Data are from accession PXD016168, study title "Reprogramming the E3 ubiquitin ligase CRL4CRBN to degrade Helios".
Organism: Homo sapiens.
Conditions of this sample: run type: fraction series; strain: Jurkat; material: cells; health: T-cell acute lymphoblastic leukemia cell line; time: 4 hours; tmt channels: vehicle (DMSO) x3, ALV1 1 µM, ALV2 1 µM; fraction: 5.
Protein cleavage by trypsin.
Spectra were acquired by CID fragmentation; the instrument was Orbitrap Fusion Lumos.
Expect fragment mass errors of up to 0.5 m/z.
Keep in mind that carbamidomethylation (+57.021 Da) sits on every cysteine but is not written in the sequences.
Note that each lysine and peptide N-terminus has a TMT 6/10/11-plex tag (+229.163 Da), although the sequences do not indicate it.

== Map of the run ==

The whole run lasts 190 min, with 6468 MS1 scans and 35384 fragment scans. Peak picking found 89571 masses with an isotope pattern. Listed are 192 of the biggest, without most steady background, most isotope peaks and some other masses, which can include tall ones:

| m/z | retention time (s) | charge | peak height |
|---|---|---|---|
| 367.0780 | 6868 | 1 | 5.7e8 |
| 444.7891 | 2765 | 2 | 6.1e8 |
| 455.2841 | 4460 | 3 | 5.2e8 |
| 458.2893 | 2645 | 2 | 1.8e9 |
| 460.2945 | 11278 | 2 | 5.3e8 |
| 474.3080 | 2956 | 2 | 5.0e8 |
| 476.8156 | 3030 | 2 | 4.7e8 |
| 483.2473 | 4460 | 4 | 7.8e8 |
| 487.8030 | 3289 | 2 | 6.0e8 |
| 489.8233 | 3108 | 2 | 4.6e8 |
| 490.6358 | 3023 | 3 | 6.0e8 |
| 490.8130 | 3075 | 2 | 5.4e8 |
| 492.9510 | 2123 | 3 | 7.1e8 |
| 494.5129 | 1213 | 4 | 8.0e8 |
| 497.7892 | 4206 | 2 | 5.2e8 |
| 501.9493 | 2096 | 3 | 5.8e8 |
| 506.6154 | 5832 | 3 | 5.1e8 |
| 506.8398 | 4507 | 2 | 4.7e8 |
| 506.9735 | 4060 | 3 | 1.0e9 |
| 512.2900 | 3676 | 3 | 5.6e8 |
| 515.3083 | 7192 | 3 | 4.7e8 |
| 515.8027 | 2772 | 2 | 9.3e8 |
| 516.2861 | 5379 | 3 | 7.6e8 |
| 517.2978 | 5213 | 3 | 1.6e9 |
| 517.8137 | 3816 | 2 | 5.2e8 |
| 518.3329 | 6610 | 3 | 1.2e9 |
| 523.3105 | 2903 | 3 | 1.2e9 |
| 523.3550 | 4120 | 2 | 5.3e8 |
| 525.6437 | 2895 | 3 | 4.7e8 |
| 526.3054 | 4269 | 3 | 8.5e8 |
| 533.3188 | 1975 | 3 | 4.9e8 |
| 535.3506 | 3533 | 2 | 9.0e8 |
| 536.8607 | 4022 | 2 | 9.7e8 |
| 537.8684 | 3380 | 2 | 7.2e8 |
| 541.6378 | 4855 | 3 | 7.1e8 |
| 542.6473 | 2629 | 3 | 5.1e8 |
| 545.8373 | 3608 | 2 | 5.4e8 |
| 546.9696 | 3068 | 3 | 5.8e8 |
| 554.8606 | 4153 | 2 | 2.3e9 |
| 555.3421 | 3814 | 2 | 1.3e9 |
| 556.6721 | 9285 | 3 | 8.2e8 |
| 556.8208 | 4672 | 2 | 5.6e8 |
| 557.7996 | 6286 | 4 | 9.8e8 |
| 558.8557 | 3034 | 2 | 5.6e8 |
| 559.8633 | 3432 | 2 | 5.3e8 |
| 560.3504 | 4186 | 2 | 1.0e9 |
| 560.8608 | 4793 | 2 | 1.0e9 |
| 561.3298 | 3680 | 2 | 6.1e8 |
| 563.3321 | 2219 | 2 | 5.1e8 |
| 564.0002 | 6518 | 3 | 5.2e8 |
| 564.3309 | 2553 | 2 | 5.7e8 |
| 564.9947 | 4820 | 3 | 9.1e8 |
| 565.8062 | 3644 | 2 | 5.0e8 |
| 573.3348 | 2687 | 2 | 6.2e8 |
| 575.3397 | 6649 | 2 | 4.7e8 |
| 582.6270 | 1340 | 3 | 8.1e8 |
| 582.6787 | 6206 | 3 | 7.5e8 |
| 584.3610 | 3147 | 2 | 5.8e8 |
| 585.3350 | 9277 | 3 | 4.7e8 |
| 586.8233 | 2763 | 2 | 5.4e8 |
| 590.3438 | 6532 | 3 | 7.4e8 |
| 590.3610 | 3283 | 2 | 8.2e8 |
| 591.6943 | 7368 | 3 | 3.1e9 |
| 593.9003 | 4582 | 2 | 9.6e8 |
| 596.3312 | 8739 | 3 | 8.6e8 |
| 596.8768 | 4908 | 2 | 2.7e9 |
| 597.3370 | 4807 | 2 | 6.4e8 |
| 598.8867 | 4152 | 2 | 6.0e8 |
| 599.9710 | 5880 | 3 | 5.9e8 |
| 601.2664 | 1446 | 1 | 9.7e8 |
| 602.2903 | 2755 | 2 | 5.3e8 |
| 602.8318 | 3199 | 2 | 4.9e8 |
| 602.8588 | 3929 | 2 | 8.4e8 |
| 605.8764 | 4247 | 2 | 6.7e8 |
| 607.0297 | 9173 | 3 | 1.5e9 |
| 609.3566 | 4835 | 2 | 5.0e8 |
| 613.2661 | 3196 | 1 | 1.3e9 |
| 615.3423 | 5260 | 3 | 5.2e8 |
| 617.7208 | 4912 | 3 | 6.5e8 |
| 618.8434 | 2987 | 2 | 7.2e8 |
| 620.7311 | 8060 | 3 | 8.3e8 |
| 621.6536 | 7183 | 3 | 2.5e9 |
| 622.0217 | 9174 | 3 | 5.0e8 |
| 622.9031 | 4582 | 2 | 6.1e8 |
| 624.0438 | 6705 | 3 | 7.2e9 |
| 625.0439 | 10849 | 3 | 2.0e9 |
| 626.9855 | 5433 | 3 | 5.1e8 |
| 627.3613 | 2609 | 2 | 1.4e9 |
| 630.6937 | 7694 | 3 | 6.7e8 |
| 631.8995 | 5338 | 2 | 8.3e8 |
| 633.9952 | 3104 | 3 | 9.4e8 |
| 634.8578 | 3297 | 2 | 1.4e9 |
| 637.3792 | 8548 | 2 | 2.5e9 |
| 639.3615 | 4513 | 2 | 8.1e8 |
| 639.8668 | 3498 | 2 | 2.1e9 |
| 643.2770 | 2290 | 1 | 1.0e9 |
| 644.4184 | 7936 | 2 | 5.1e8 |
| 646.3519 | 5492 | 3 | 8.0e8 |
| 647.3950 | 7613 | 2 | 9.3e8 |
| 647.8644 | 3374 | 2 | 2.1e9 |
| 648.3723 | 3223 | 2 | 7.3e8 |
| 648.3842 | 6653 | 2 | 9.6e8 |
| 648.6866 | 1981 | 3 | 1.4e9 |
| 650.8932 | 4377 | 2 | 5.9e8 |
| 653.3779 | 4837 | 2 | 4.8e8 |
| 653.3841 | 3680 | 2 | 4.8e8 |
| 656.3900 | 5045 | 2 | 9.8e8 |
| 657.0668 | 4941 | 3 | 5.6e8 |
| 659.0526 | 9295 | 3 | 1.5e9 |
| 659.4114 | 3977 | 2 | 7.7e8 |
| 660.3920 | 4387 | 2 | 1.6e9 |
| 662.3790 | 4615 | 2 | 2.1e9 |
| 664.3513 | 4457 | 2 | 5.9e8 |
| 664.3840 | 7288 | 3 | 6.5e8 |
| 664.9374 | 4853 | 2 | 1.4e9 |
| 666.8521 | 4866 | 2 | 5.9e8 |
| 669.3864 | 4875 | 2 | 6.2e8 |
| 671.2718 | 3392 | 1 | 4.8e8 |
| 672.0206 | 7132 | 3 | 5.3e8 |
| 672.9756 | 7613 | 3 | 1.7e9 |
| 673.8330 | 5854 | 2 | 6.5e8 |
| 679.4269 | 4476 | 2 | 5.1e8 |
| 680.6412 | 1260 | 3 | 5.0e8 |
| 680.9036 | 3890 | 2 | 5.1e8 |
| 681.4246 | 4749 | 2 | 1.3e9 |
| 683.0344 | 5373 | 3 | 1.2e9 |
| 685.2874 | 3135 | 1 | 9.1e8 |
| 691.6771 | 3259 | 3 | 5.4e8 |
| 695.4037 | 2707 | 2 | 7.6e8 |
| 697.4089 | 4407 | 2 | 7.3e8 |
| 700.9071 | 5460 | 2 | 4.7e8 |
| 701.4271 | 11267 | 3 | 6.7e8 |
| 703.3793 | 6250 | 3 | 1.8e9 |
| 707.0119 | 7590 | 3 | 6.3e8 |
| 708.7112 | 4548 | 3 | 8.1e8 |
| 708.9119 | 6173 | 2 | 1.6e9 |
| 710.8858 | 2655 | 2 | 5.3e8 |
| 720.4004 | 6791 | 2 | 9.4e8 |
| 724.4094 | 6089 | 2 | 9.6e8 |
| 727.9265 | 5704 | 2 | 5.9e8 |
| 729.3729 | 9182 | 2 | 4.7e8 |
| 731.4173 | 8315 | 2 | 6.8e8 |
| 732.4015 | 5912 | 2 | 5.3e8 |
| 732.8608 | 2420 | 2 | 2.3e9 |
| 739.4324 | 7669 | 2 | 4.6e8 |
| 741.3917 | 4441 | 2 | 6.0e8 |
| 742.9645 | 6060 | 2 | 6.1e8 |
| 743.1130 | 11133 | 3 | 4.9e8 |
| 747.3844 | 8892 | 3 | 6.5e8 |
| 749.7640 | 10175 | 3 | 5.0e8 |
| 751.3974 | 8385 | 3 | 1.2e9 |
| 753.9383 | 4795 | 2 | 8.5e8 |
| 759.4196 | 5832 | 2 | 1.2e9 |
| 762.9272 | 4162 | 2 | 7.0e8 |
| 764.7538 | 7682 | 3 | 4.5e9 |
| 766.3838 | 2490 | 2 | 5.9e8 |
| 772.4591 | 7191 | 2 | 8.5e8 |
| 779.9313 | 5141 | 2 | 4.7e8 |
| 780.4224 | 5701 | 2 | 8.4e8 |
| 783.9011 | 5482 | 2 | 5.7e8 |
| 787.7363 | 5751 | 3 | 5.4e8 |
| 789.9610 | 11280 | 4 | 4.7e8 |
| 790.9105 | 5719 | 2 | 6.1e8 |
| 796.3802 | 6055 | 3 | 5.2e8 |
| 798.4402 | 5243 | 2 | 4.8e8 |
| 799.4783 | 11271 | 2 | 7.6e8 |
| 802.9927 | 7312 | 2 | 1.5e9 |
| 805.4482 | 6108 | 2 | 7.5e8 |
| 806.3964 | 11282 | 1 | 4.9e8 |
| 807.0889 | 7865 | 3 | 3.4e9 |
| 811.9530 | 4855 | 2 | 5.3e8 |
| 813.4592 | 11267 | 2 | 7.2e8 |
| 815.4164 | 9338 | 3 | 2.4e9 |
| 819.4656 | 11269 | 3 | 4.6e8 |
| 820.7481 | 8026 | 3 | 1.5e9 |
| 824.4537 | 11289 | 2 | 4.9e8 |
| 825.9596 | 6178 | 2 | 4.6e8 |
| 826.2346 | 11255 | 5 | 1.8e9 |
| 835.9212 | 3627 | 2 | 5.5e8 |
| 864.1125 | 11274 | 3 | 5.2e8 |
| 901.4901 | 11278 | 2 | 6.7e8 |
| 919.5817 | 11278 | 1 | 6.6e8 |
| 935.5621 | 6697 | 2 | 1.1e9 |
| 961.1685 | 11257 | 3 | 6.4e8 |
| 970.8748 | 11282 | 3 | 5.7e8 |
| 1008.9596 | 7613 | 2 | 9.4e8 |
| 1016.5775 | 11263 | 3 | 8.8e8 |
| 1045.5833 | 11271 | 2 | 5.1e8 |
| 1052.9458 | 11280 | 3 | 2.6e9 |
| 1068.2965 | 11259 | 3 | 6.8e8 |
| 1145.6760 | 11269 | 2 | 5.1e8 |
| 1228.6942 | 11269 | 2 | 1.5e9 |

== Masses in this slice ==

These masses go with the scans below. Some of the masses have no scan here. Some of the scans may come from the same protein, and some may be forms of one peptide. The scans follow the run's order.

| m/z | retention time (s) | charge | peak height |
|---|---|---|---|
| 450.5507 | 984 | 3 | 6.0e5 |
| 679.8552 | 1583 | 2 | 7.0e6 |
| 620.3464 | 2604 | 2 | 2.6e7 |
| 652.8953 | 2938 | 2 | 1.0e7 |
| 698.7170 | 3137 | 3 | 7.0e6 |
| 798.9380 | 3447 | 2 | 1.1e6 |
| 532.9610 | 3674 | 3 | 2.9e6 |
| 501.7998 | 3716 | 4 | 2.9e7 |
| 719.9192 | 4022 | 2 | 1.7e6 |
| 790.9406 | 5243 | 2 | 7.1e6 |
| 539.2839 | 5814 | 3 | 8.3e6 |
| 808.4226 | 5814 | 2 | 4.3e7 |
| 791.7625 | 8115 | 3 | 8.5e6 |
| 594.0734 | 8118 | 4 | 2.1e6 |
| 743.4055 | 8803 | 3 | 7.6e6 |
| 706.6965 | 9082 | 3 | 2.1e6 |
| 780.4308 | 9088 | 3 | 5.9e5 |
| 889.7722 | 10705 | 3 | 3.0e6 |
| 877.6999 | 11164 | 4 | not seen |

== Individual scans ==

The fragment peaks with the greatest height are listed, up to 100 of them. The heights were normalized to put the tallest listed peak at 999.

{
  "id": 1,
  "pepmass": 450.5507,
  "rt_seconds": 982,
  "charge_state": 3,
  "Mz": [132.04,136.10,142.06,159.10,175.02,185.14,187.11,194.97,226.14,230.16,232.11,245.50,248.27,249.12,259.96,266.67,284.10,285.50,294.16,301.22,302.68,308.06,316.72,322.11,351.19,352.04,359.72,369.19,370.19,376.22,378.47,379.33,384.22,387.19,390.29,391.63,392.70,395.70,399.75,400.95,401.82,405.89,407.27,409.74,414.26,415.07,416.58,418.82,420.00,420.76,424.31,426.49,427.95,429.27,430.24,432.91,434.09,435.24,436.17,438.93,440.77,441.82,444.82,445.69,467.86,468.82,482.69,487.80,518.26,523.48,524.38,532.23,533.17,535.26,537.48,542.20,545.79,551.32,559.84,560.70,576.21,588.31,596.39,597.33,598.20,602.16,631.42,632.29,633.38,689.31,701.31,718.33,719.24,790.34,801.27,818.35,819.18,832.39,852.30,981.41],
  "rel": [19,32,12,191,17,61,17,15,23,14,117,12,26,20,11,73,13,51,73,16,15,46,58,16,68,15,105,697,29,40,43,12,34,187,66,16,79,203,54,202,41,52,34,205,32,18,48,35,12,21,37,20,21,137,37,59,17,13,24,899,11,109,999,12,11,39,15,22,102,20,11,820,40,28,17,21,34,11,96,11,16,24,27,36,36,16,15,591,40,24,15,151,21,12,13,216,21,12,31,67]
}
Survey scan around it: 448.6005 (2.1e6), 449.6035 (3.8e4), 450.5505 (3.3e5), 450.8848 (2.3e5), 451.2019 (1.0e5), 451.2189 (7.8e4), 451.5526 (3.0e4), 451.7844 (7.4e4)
Labelled peaks: 232.11 -> y2 +GR, 369.19 -> y3 +H, 185.14 -> y3(2+), 532.23 -> y4 +Y, 266.67 -> y4(2+), 718.33 -> y5 +W, 359.72 -> y5(2+), 390.29 -> b1 +C, 518.26 -> b2 +Q, 632.29 -> b3 +N, 818.35 -> b4 +W, 409.74 -> b4(2+), 981.41 -> b5 +Y, 559.84 -> b6(2+) +H, 588.31 -> b7(2+) +G, 400.95 -> b4-H2O(2+), 444.82 -> p-H2O(3+), 136.10 -> Y immonium, 159.10 -> W immonium, 370.19 -> y3 13C, 533.17 -> y4 13C, 633.38 -> b3 13C, 719.24 -> y5 13C, 819.18 -> b4 13C
Assignment: CQNWYHGR
Match probability: 99%
Next best: n/a
Source protein: Nucleosome-remodeling factor subunit BPTF (BPTF, Q12830)

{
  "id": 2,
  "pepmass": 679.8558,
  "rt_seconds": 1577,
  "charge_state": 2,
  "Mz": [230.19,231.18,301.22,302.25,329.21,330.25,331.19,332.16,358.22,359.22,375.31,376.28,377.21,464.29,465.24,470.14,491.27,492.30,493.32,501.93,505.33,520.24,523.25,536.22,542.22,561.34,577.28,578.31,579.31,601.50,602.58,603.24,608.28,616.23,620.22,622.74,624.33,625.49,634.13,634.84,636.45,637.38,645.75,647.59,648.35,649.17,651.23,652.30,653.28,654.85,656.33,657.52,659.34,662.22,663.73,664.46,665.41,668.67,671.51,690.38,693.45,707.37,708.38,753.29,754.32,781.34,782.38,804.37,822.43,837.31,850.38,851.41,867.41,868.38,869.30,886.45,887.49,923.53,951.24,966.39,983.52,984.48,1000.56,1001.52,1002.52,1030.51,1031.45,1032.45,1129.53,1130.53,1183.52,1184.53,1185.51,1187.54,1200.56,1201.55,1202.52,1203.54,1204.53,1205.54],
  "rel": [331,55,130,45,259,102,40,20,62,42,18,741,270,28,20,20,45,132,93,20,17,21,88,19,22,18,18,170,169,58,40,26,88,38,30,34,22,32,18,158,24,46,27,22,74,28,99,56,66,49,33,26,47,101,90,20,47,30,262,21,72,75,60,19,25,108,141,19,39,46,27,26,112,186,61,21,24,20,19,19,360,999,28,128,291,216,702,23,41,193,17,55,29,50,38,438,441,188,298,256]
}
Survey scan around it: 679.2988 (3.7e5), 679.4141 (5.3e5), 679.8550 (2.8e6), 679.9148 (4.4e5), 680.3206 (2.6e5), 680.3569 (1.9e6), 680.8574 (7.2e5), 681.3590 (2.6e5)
Labelled peaks: 376.28 -> y1 +K, 491.27 -> y2 +D, 578.31 -> y3 +S, 707.37 -> y4 +E, 867.41 -> y5 +C, 1030.51 -> y6 +Y, 329.21 -> b1 +V, 492.30 -> b2 +Y, 652.30 -> b3 +C, 781.34 -> b4 +E, 868.38 -> b5 +S, 983.52 -> b6 +D, 358.22 -> y1-H2O, 690.38 -> y4-NH3, 301.22 -> a1, 464.29 -> a2, 624.33 -> a3, 377.21 -> y1 13C, 869.30 -> b5 13C
Assignment: VYCESDK
Match probability: 99%
Next best: n/a
Source protein: Nucleosome-remodeling factor subunit BPTF (BPTF, Q12830)

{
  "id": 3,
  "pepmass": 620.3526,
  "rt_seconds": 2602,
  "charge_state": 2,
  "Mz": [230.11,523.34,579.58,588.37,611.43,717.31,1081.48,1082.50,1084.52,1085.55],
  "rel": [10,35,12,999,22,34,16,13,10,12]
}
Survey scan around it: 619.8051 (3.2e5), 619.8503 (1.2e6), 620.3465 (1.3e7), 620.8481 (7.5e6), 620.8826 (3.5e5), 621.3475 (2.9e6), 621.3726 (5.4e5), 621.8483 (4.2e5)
Labelled peaks: 523.34 -> y2 +FK, 717.31 -> b5, 611.43 -> p-H2O(2+)
Assignment: SEVGDFK
Match probability: 60%
Next best: something unlisted, probability 40%
Source protein: a variant or close relative of Nucleosome-remodeling factor subunit BPTF (BPTF, Q12830), if the peptide is right

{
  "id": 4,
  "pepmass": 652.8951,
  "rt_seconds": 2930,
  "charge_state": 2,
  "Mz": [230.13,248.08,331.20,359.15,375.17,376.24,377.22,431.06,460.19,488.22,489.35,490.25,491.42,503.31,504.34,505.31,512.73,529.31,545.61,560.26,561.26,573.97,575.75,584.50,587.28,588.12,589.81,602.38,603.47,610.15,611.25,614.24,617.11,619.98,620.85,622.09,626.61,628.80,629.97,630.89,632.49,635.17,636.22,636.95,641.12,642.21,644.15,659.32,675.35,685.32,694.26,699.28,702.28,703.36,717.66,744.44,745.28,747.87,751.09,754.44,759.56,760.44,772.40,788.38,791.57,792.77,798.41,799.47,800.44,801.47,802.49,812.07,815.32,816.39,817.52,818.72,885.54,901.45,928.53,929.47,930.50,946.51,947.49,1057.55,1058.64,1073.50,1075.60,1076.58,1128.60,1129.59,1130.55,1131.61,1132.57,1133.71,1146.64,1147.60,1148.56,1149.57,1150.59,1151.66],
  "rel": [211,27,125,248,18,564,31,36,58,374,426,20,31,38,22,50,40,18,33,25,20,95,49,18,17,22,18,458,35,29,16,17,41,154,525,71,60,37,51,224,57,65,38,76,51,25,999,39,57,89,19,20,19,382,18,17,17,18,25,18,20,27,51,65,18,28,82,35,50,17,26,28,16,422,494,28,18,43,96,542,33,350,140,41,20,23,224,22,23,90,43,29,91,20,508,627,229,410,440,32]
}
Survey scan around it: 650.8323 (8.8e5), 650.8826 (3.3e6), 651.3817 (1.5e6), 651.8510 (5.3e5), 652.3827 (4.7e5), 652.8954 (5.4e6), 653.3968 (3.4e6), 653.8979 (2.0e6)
Labelled peaks: 376.24 -> y1 +K, 489.35 -> y2 +L, 602.38 -> y3 +L, 703.36 -> y4 +T, 817.52 -> y5 +N, 946.51 -> y6 +E, 359.15 -> b1 +E, 488.22 -> b2 +E, 816.39 -> b5 +NTL, 929.47 -> b6 +L, 800.44 -> y5-NH3, 928.53 -> y6-H2O, 685.32 -> b4-H2O, 798.41 -> b5-H2O, 331.20 -> a1, 460.19 -> a2, 675.35 -> a4, 788.38 -> a5, 901.45 -> a6, 644.15 -> p-H2O(2+), 377.22 -> y1 13C, 490.25 -> y2 13C, 603.47 -> y3 13C, 801.47 -> y5-NH3 13C, 818.72 -> y5 13C, 930.50 -> b6 13C, 947.49 -> y6 13C
Assignment: EENTLLK
Match probability: 95%
Next best: n/a
Source protein: Unconventional myosin-Va (MYO5A, Q9Y4I1) (or a close relative)

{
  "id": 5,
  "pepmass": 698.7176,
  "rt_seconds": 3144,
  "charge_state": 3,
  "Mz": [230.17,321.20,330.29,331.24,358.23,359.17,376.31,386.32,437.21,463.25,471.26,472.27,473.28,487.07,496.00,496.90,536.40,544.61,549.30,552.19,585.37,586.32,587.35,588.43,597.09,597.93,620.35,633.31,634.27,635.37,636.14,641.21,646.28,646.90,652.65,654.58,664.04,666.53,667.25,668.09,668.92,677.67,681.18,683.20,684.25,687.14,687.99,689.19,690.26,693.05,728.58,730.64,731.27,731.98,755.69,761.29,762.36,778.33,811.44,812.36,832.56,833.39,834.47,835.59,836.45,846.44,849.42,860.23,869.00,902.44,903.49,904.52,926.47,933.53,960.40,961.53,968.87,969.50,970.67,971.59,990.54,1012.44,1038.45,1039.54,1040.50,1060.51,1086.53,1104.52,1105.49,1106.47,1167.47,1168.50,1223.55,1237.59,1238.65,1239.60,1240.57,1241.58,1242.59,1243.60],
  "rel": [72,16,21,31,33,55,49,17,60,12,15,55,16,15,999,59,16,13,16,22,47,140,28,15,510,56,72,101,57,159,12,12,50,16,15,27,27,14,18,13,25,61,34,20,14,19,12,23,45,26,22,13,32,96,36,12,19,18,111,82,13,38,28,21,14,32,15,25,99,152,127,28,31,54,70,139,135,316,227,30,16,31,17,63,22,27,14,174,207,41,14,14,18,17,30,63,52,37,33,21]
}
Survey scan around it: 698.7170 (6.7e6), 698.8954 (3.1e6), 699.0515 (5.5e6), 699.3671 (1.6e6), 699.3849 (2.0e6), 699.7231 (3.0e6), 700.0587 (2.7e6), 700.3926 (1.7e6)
Labelled peaks: 376.31 -> y1 +K, 633.31 -> y3 +PC, 1105.49 -> y5 +DK, 597.09 -> y6(2+) +S, 654.58 -> y7(2+) +D, 472.27 -> b2 +EL, 585.37 -> b3 +L, 902.44 -> b6 +DSD, 1104.52 -> b8 +SD, 358.23 -> y1-H2O, 331.24 -> a1, 473.28 -> b2 13C, 1106.47 -> y5 13C
Assignment: ELLDSDSDKPCK
Match probability: 99%
Next best: n/a
Source protein: Nucleosome-remodeling factor subunit BPTF (BPTF, Q12830)

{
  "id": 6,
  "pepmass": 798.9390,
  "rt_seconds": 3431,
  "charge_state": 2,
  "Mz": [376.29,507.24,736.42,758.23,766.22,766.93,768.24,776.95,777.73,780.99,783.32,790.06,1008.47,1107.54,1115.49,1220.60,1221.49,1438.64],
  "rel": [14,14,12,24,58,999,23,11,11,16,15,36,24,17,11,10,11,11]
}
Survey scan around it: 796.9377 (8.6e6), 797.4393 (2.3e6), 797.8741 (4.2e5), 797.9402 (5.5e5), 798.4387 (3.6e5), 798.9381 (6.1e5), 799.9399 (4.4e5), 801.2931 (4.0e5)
Labelled peaks: 376.29 -> y1 +K, 507.24 -> y2 +M, 1008.47 -> y6, 1221.49 -> b8, 790.06 -> p-H2O(2+)
Assignment: M[Oxidation]IVCNQVMK
Match probability: 90%
Next best: n/a
Source protein: Nucleosome-remodeling factor subunit BPTF (BPTF, Q12830)

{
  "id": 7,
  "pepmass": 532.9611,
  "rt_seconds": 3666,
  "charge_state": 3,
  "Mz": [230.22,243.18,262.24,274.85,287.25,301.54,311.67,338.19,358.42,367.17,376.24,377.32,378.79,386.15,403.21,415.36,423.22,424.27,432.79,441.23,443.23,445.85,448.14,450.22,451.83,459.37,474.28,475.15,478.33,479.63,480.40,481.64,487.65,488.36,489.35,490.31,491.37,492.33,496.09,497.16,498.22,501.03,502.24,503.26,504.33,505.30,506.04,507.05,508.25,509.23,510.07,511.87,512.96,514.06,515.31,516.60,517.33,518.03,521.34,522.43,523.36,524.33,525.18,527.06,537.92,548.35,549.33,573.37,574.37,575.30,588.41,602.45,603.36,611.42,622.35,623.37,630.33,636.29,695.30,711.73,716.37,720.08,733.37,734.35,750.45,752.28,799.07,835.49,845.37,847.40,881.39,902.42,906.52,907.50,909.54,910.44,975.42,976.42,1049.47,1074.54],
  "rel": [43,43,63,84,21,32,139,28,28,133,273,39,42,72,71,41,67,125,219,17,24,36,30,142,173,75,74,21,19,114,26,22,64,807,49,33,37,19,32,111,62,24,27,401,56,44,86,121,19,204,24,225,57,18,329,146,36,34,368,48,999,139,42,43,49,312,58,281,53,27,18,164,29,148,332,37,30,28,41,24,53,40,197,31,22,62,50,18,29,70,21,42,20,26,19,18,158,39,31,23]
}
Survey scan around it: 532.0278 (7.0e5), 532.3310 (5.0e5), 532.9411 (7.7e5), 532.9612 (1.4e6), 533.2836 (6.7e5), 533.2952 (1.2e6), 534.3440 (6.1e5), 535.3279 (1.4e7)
Labelled peaks: 376.24 -> y1 +K, 523.36 -> y2 +M[Oxidation], 622.35 -> y3 +V, 311.67 -> y3(2+), 750.45 -> y4 +Q, 432.79 -> y5(2+) +N, 474.28 -> b2 +MI, 573.37 -> b3 +V, 733.37 -> b4 +C, 367.17 -> b4(2+), 847.40 -> b5 +N, 424.27 -> b5(2+), 975.42 -> b6 +Q, 488.36 -> b6(2+), 1074.54 -> b7 +V, 611.42 -> b8(2+) +M[Oxidation], 602.45 -> b8-H2O(2+), 377.32 -> y1 13C, 475.15 -> b2 13C, 524.33 -> y2 13C, 574.37 -> b3 13C, 623.37 -> y3 13C, 734.35 -> b4 13C, 976.42 -> b6 13C
Assignment: MIVCNQVM[Oxidation]K
Match probability: 99%
Next best: n/a
Source protein: Nucleosome-remodeling factor subunit BPTF (BPTF, Q12830)

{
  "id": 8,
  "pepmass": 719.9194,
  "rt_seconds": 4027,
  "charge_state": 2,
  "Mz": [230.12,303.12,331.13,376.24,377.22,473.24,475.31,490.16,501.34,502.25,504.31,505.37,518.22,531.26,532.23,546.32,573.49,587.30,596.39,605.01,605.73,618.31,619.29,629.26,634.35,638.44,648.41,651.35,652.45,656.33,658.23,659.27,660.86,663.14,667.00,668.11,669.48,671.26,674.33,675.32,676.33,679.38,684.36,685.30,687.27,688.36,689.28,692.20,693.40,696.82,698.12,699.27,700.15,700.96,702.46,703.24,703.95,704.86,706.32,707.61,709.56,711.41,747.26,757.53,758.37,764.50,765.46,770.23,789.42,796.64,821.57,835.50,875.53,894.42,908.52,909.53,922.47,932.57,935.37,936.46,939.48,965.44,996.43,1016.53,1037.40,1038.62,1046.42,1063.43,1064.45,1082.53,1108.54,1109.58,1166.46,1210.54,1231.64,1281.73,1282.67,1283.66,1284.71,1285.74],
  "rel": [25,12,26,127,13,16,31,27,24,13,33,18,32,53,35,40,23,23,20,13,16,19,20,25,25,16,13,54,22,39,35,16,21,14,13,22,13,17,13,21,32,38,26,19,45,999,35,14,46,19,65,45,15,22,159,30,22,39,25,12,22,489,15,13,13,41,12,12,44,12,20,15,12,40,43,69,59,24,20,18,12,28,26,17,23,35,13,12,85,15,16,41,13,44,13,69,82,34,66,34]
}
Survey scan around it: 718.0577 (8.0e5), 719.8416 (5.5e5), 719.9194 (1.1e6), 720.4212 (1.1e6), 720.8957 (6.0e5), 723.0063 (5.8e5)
Labelled peaks: 376.24 -> y1 +K, 504.31 -> y2 +Q, 651.35 -> y3 +F, 764.50 -> y4 +L, 821.57 -> y5 +G, 908.52 -> y6 +S, 331.13 -> b1 +T, 531.26 -> b3 +AE, 675.32 -> b5 +SG, 935.37 -> b7 +LF, 634.35 -> y3-NH3, 377.22 -> y1 13C, 652.45 -> y3 13C, 765.46 -> y4 13C
Assignment: TAESGLFQK
Match probability: 99%
Next best: n/a
Source protein: Zinc finger protein 304 (ZNF304, Q9HCX3)

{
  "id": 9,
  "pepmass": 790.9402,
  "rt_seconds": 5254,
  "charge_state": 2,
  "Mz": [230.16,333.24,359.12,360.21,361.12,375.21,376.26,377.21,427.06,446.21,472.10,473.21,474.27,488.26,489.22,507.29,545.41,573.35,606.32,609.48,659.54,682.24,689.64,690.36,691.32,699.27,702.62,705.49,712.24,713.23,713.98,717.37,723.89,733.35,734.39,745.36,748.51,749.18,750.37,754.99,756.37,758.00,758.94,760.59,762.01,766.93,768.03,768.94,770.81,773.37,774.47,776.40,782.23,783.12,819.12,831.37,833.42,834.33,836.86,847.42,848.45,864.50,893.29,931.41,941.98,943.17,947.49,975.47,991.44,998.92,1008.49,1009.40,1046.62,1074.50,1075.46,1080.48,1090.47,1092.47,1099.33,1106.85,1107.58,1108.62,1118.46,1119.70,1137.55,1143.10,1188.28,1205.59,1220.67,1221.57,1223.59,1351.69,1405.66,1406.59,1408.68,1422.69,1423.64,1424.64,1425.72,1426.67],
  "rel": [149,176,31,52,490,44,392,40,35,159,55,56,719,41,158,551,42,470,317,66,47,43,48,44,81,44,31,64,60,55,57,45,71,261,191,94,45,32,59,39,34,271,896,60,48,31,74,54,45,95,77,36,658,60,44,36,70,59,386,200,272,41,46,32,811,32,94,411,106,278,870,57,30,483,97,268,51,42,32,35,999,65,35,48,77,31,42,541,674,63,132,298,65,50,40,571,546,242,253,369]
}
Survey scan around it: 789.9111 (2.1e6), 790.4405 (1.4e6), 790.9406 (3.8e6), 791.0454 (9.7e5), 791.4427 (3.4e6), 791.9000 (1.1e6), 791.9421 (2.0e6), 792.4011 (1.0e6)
Relative to scan 7, this peptide measures about 16.00 Da lighter. The peaks in common include that scan's b2, b3, b4, b5, b6, b7 and y1. Shifted by that mass: that scan's y2 to 507.29, y3 to 606.32, y4 to 734.39.
Labelled peaks: 376.26 -> y1 +K, 507.29 -> y2 +M, 606.32 -> y3 +V, 734.39 -> y4 +Q, 848.45 -> y5 +N, 1008.49 -> y6 +C, 1107.58 -> y7 +V, 1220.67 -> y8 +I, 361.12 -> b1 +M, 474.27 -> b2 +I, 573.35 -> b3 +V, 733.35 -> b4 +C, 847.42 -> b5 +N, 975.47 -> b6 +Q, 1074.50 -> b7 +V, 1205.59 -> b8 +M, 489.22 -> y2-H2O, 717.37 -> y4-NH3, 831.37 -> y5-NH3, 991.44 -> y6-NH3, 1090.47 -> y7-NH3, 333.24 -> a1, 446.21 -> a2, 545.41 -> a3, 947.49 -> a6, 782.23 -> p-H2O(2+), 377.21 -> y1 13C, 1009.40 -> y6 13C, 1075.46 -> b7 13C, 1108.62 -> y7 13C, 1221.57 -> y8 13C
Assignment: MIVCNQVMK
Match probability: 99%
Next best: n/a
Source protein: Nucleosome-remodeling factor subunit BPTF (BPTF, Q12830)

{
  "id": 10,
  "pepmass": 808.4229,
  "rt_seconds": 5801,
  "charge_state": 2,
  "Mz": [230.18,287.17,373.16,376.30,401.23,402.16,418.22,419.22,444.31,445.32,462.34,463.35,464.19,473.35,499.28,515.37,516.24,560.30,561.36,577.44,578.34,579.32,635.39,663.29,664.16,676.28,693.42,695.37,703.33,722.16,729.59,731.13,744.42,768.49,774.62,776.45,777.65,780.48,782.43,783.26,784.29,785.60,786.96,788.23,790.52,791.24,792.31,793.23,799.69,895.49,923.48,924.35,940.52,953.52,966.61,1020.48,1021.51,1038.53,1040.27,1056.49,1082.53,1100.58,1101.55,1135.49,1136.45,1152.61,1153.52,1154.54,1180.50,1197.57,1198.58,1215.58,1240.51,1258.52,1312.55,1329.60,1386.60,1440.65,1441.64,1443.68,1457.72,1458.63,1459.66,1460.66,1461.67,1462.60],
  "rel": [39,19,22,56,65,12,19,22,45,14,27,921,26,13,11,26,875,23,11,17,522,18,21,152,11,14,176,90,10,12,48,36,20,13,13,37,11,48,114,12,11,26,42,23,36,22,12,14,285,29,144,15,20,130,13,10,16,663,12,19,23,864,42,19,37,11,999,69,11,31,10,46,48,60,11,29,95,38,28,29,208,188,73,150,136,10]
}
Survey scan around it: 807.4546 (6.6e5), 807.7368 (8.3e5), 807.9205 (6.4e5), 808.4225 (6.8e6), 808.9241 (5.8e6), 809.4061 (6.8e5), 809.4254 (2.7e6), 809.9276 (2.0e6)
Labelled peaks: 376.30 -> y1 +K, 463.35 -> y2 +S, 578.34 -> y3 +D, 693.42 -> y4 +D, 953.52 -> y6 +FI, 1100.58 -> y7 +F, 1215.58 -> y8 +D, 1329.60 -> y9 +N, 401.23 -> b2 +GN, 516.24 -> b3 +D, 663.29 -> b4 +F, 923.48 -> b6 +FI, 1038.53 -> b7 +D, 1153.52 -> b8 +D, 1240.51 -> b9 +S, 560.30 -> y3-H2O, 1082.53 -> y7-H2O, 1197.57 -> y8-H2O, 1136.45 -> b8-NH3, 373.16 -> a2, 635.39 -> a4, 782.43 -> a5, 895.49 -> a6, 799.69 -> p-H2O(2+), 402.16 -> b2 13C, 464.19 -> y2 13C, 579.32 -> y3 13C, 664.16 -> b4 13C, 924.35 -> b6 13C, 1101.55 -> y7 13C, 1154.54 -> b8 13C
Assignment: GNDFFIDDSK
Match probability: 99%
Next best: n/a
Source protein: Nucleosome-remodeling factor subunit BPTF (BPTF, Q12830)

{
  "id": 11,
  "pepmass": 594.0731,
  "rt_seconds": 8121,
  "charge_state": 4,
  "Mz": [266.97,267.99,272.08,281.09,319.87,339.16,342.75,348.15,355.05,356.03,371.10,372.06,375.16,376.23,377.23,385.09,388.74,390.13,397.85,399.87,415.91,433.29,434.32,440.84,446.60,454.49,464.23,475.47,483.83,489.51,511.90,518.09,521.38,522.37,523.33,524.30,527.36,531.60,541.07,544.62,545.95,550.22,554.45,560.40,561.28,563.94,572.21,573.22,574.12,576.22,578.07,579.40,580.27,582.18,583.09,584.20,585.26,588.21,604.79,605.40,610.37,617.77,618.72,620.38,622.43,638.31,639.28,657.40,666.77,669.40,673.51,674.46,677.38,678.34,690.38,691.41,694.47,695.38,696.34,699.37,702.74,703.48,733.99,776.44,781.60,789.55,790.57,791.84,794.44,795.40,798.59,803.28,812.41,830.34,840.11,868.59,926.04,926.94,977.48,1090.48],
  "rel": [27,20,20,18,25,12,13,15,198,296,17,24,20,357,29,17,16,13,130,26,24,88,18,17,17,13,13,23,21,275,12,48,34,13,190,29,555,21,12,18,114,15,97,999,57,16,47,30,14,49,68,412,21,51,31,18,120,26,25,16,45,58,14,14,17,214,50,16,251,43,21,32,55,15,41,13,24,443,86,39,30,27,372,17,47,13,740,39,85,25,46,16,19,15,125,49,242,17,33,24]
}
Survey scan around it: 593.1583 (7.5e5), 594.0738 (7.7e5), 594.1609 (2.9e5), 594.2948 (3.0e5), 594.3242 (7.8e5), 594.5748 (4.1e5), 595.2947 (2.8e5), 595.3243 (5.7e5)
Labelled peaks: 376.23 -> y1 +K, 523.33 -> y2 +F, 638.31 -> y3 +D, 695.38 -> y4 +G, 794.44 -> y5 +V, 397.85 -> y5(2+), 604.79 -> b9(2+), 669.40 -> b10(2+) +E, 733.99 -> b11(2+) +E, 790.57 -> b12(2+) +I, 840.11 -> b13(2+) +V, 868.59 -> b14(2+) +G, 926.04 -> b15(2+) +D, 677.38 -> y4-H2O, 377.23 -> y1 13C, 524.30 -> y2 13C, 639.28 -> y3 13C, 678.34 -> y4-H2O 13C, 696.34 -> y4 13C, 795.40 -> y5 13C
Assignment: ESHTPVSIQEEIVGDFK
Match probability: 99%
Next best: n/a
Source protein: Nucleosome-remodeling factor subunit BPTF (BPTF, Q12830)

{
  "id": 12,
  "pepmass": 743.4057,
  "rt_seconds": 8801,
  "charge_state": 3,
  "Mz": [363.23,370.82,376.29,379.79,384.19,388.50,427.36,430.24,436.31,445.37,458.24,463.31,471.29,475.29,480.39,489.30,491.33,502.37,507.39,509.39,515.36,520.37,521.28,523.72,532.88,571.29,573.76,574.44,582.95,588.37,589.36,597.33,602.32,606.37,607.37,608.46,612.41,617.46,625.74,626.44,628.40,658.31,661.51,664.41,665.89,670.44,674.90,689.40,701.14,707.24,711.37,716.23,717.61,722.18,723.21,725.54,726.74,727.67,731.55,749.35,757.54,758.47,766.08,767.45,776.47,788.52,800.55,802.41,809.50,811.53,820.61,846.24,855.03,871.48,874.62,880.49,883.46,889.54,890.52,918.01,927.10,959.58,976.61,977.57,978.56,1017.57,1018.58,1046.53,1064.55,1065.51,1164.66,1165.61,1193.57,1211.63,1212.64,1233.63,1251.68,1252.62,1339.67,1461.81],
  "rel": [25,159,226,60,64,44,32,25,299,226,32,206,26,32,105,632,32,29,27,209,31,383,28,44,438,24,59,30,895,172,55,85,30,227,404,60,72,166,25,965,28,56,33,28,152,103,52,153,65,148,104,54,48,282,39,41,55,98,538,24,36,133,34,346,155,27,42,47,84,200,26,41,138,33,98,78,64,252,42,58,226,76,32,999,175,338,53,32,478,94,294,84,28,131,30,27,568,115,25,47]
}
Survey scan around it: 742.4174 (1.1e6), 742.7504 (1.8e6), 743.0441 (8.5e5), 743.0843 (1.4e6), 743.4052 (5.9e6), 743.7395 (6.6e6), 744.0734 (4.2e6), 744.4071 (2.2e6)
Labelled peaks: 376.29 -> y1 +K, 463.31 -> y2 +S, 520.37 -> y3 +G, 607.37 -> y4 +S, 767.45 -> y5 +C, 384.19 -> y5(2+), 880.49 -> y6 +L, 977.57 -> y7 +P, 489.30 -> y7(2+), 1064.55 -> y8 +S, 532.88 -> y8(2+), 1211.63 -> y9 +F, 606.37 -> y9(2+), 1339.67 -> y10 +Q, 670.44 -> y10(2+), 475.29 -> b3 +SAS, 588.37 -> b4 +I, 689.40 -> b5 +T, 776.47 -> b6 +S, 889.54 -> b7 +L, 1017.57 -> b8 +Q, 509.39 -> b8(2+), 1164.66 -> b9 +F, 582.95 -> b9(2+), 1251.68 -> b10 +S, 626.44 -> b10(2+), 674.90 -> b11(2+) +P, 1461.81 -> b12 +L, 731.55 -> b12(2+), 811.53 -> b13(2+) +C, 855.03 -> b14(2+) +S, 883.46 -> b15(2+) +G, 927.10 -> b16(2+) +S, 502.37 -> y3-H2O, 749.35 -> y5-H2O, 959.58 -> y7-H2O, 1046.53 -> y8-H2O, 597.33 -> y9-H2O(2+), 758.47 -> b6-H2O, 871.48 -> b7-H2O, 617.46 -> b10-H2O(2+), 665.89 -> b11-H2O(2+), 874.62 -> b15-H2O(2+), 445.37 -> y2-H2O or b7(2+), 521.28 -> y3 13C, 608.46 -> y4 13C, 890.52 -> b7 13C, 978.56 -> y7 13C, 1018.58 -> b8 13C, 1065.51 -> y8 13C, 1165.61 -> b9 13C, 1212.64 -> y9 13C, 1252.62 -> b10 13C
Assignment: SASITSLQFSPLCSGSK
Match probability: 99%
Next best: n/a
Source protein: PH-interacting protein (PHIP, Q8WWQ0)

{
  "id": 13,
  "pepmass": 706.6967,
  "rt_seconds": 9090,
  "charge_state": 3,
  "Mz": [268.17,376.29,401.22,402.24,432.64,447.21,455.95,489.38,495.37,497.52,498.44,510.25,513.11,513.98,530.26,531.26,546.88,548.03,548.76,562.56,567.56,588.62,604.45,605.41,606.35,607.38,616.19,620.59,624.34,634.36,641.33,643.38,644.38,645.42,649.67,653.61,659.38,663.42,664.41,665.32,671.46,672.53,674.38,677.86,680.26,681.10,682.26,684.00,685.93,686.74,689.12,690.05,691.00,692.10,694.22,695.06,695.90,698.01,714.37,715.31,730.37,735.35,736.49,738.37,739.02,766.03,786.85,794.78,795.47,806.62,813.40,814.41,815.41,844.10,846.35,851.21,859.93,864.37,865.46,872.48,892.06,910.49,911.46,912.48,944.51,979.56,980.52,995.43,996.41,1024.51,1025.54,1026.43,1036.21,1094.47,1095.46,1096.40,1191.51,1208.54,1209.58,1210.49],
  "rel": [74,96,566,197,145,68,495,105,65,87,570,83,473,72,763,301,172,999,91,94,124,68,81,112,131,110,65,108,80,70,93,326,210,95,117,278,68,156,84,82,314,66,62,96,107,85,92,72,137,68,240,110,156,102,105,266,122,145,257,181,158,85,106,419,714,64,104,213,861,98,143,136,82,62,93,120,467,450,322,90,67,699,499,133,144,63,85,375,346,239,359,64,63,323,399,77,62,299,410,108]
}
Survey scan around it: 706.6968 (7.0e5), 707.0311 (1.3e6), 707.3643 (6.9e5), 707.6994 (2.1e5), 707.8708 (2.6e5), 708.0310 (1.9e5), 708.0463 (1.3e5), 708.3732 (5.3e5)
Labelled peaks: 401.22 -> y3 +PER, 530.26 -> y4 +E, 643.38 -> y5 +L, 714.37 -> y6 +A, 813.40 -> y7 +V, 910.49 -> y8 +P, 455.95 -> y8(2+), 1024.51 -> y9 +N, 513.11 -> y9(2+), 562.56 -> y10(2+) +V, 806.62 -> y14(2+), 606.35 -> b3 +NYV, 735.35 -> b4 +E, 864.37 -> b5 +E, 995.43 -> b6 +M, 1094.47 -> b7 +V, 1208.54 -> b8 +N, 738.37 -> b11(2+) +PVA, 859.93 -> b13(2+) +LE, 846.35 -> b5-H2O, 1191.51 -> b8-NH3, 402.24 -> y3 13C, 531.26 -> y4 13C, 865.46 -> b5 13C, 911.46 -> y8 13C
Assignment: NYVEEMVNPVALEPER
Match probability: 99%
Next best: n/a
Source protein: 1-phosphatidylinositol 4,5-bisphosphate phosphodiesterase gamma-1 (PLCG1, P19174)

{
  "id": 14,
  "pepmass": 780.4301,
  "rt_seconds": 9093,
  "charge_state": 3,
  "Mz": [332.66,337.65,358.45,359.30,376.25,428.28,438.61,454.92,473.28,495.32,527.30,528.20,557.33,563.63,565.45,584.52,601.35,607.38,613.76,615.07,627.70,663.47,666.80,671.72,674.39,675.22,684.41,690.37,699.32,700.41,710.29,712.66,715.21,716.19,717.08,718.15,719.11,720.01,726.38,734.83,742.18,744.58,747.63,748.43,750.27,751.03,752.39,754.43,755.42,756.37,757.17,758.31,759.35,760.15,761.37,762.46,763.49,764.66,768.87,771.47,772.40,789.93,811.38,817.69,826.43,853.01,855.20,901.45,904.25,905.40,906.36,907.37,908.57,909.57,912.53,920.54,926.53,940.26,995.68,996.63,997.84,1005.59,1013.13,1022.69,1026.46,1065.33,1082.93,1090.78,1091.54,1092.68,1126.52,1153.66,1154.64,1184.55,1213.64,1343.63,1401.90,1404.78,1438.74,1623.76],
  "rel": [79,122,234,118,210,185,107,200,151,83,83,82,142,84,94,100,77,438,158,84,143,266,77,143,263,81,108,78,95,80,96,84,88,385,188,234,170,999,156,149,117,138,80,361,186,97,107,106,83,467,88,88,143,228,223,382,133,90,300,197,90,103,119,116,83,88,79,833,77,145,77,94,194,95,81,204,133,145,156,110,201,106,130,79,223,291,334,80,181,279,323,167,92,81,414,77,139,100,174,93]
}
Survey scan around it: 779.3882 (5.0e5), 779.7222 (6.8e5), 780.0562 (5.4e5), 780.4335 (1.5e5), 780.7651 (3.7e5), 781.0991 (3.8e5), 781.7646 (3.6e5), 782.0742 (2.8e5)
Labelled peaks: 761.37 -> y6, 1213.64 -> y10, 607.38 -> y10(2+), 1438.74 -> y13 +PGA, 720.01 -> y13(2+), 428.28 -> b2 +TP, 527.30 -> b3 +V, 674.39 -> b4 +M[Oxidation], 901.45 -> b6 +VQ, 1126.52 -> b9 +PGA, 789.93 -> b13(2+), 1026.46 -> b17(2+), 1082.93 -> b18(2+) +I, 675.22 -> b4 13C
Assignment: TPVM[Oxidation]VQPGAPQQVMTQIIR
Match probability: 90%
Next best: n/a
Source protein: Nucleosome-remodeling factor subunit BPTF (BPTF, Q12830)

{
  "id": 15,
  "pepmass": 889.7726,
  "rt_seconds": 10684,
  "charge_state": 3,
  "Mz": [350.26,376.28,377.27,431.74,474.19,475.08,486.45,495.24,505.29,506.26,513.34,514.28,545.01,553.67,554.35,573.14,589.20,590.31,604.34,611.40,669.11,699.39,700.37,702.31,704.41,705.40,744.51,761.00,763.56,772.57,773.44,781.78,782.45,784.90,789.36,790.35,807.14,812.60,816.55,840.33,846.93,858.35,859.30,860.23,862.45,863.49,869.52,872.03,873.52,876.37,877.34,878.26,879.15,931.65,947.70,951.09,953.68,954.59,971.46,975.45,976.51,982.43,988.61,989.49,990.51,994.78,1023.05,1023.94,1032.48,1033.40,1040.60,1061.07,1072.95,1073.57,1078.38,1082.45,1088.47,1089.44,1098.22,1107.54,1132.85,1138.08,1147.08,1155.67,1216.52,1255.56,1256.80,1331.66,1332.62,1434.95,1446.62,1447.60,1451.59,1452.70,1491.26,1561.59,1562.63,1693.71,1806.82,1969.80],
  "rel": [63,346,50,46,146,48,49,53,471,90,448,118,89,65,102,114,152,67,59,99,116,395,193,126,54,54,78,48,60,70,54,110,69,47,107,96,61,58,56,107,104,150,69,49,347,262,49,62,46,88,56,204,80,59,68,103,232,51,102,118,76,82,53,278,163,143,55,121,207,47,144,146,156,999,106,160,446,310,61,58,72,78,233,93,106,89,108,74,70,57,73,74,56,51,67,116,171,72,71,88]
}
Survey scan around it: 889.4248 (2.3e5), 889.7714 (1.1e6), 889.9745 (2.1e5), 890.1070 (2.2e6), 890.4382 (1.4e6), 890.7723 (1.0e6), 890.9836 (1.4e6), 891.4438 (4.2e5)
Labelled peaks: 376.28 -> y1 +K, 513.34 -> y2 +H, 699.39 -> y3 +W, 350.26 -> y3(2+), 862.45 -> y4 +Y, 431.74 -> y4(2+), 975.45 -> y5 +L, 611.40 -> y7(2+) +DM, 1451.59 -> y9 +DD, 840.33 -> y11(2+) +VQ, 474.19 -> b2 +DE, 589.20 -> b3 +D, 702.31 -> b4 +L, 789.36 -> b5 +S, 876.37 -> b6 +S, 989.49 -> b7 +L, 1216.52 -> b9 +VQ, 1331.66 -> b10 +D, 1446.62 -> b11 +D, 1561.59 -> b12 +D, 846.93 -> b13(2+) +M, 1078.38 -> b16(2+) +LYW, 858.35 -> b6-H2O, 971.46 -> b7-H2O, 545.01 -> b8(2+) or y6-H2O(2+), 1088.47 -> b8 or y6-H2O, 377.27 -> y1 13C, 475.08 -> b2 13C, 514.28 -> y2 13C, 590.31 -> b3 13C, 700.37 -> y3 13C, 859.30 -> b6-H2O 13C, 877.34 -> b6 13C, 976.51 -> y5 13C, 990.51 -> b7 13C, 1332.62 -> b10 13C, 1447.60 -> b11 13C, 1452.70 -> y9 13C
Assignment: DEDLSSLVQDDDMLYWHK
Match probability: 99%
Next best: n/a
Source protein: MLX-interacting protein (MLXIP, Q9HAP2)

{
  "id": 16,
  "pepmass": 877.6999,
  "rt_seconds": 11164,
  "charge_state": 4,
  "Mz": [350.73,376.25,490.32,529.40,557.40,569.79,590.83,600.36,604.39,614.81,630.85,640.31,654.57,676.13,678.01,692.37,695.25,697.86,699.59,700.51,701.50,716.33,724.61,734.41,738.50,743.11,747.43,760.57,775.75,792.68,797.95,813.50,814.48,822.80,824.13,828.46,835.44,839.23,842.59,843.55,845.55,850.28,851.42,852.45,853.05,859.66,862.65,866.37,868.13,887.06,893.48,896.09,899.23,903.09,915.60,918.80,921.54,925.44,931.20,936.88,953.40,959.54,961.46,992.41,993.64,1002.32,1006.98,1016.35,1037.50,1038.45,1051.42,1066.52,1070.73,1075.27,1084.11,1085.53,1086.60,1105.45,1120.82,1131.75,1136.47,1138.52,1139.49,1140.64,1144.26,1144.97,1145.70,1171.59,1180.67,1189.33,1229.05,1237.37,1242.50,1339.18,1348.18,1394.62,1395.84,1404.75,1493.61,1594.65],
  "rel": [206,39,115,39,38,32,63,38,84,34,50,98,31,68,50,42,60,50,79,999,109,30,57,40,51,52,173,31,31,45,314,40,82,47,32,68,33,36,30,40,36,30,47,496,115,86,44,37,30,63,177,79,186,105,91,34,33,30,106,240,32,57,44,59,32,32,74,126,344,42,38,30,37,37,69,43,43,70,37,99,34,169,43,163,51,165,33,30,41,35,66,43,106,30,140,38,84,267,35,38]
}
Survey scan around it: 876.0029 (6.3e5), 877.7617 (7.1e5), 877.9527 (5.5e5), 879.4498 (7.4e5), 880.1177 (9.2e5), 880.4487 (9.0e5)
Labelled peaks: 376.25 -> y1 +K, 490.32 -> y2 +N, 700.51 -> y4 +PI, 350.73 -> y4(2+), 813.50 -> y5 +L, 859.66 -> y13(2+), 903.09 -> y14(2+) +S, 959.54 -> y15(2+) +L, 1016.35 -> y16(2+) +N, 604.39 -> b4, 814.48 -> b6 +PI, 915.60 -> b7 +T, 1131.75 -> b9 +SE, 852.45 -> b14(2+), 1140.64 -> b19(2+)
Assignment: VTSSPITSEEESNLSNDFIDENGLPINK
Match probability: 99%
Next best: n/a
Source protein: Nucleosome-remodeling factor subunit BPTF (BPTF, Q12830)

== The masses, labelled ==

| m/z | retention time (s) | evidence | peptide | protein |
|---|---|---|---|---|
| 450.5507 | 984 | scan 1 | CQNWYHGR | BPTF |
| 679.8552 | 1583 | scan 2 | VYCESDK | BPTF |
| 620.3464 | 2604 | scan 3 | SEVGDFK (uncertain) | a variant or close relative of BPTF, if the peptide is right |
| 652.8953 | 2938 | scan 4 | EENTLLK | MYO5A (or a close relative) |
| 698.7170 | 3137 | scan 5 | ELLDSDSDKPCK | BPTF |
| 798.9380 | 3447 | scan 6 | M[Oxidation]IVCNQVMK | BPTF |
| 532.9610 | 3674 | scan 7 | MIVCNQVM[Oxidation]K | BPTF |
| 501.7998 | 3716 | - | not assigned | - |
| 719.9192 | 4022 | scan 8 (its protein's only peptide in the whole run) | TAESGLFQK | ZNF304 (rests on one peptide) |
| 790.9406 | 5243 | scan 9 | MIVCNQVMK | BPTF |
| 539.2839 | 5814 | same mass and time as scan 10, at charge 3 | GNDFFIDDSK | BPTF |
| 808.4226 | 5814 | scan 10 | GNDFFIDDSK | BPTF |
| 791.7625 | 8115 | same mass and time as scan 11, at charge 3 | ESHTPVSIQEEIVGDFK | BPTF |
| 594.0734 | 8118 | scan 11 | ESHTPVSIQEEIVGDFK | BPTF |
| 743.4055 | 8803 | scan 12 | SASITSLQFSPLCSGSK | PHIP |
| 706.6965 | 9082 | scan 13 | NYVEEMVNPVALEPER | PLCG1 |
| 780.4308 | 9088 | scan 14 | TPVM[Oxidation]VQPGAPQQVMTQIIR | BPTF |
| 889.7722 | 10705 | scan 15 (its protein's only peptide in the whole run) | DEDLSSLVQDDDMLYWHK | MLXIP (rests on one peptide) |
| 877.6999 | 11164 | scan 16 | VTSSPITSEEESNLSNDFIDENGLPINK | BPTF |

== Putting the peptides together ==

- Scans 1, 2, 5, 6, 7, 9, 10, 11, 14 and 16: 8 peptides of Nucleosome-remodeling factor subunit BPTF (BPTF, Q12830). These scans cover residues 332-338, 736-752, 1127-1138, 1336-1345, 1670-1697, 2206-2224, 2694-2702 and 2888-2895 of its 3046 residues. Scan 3 may belong here too.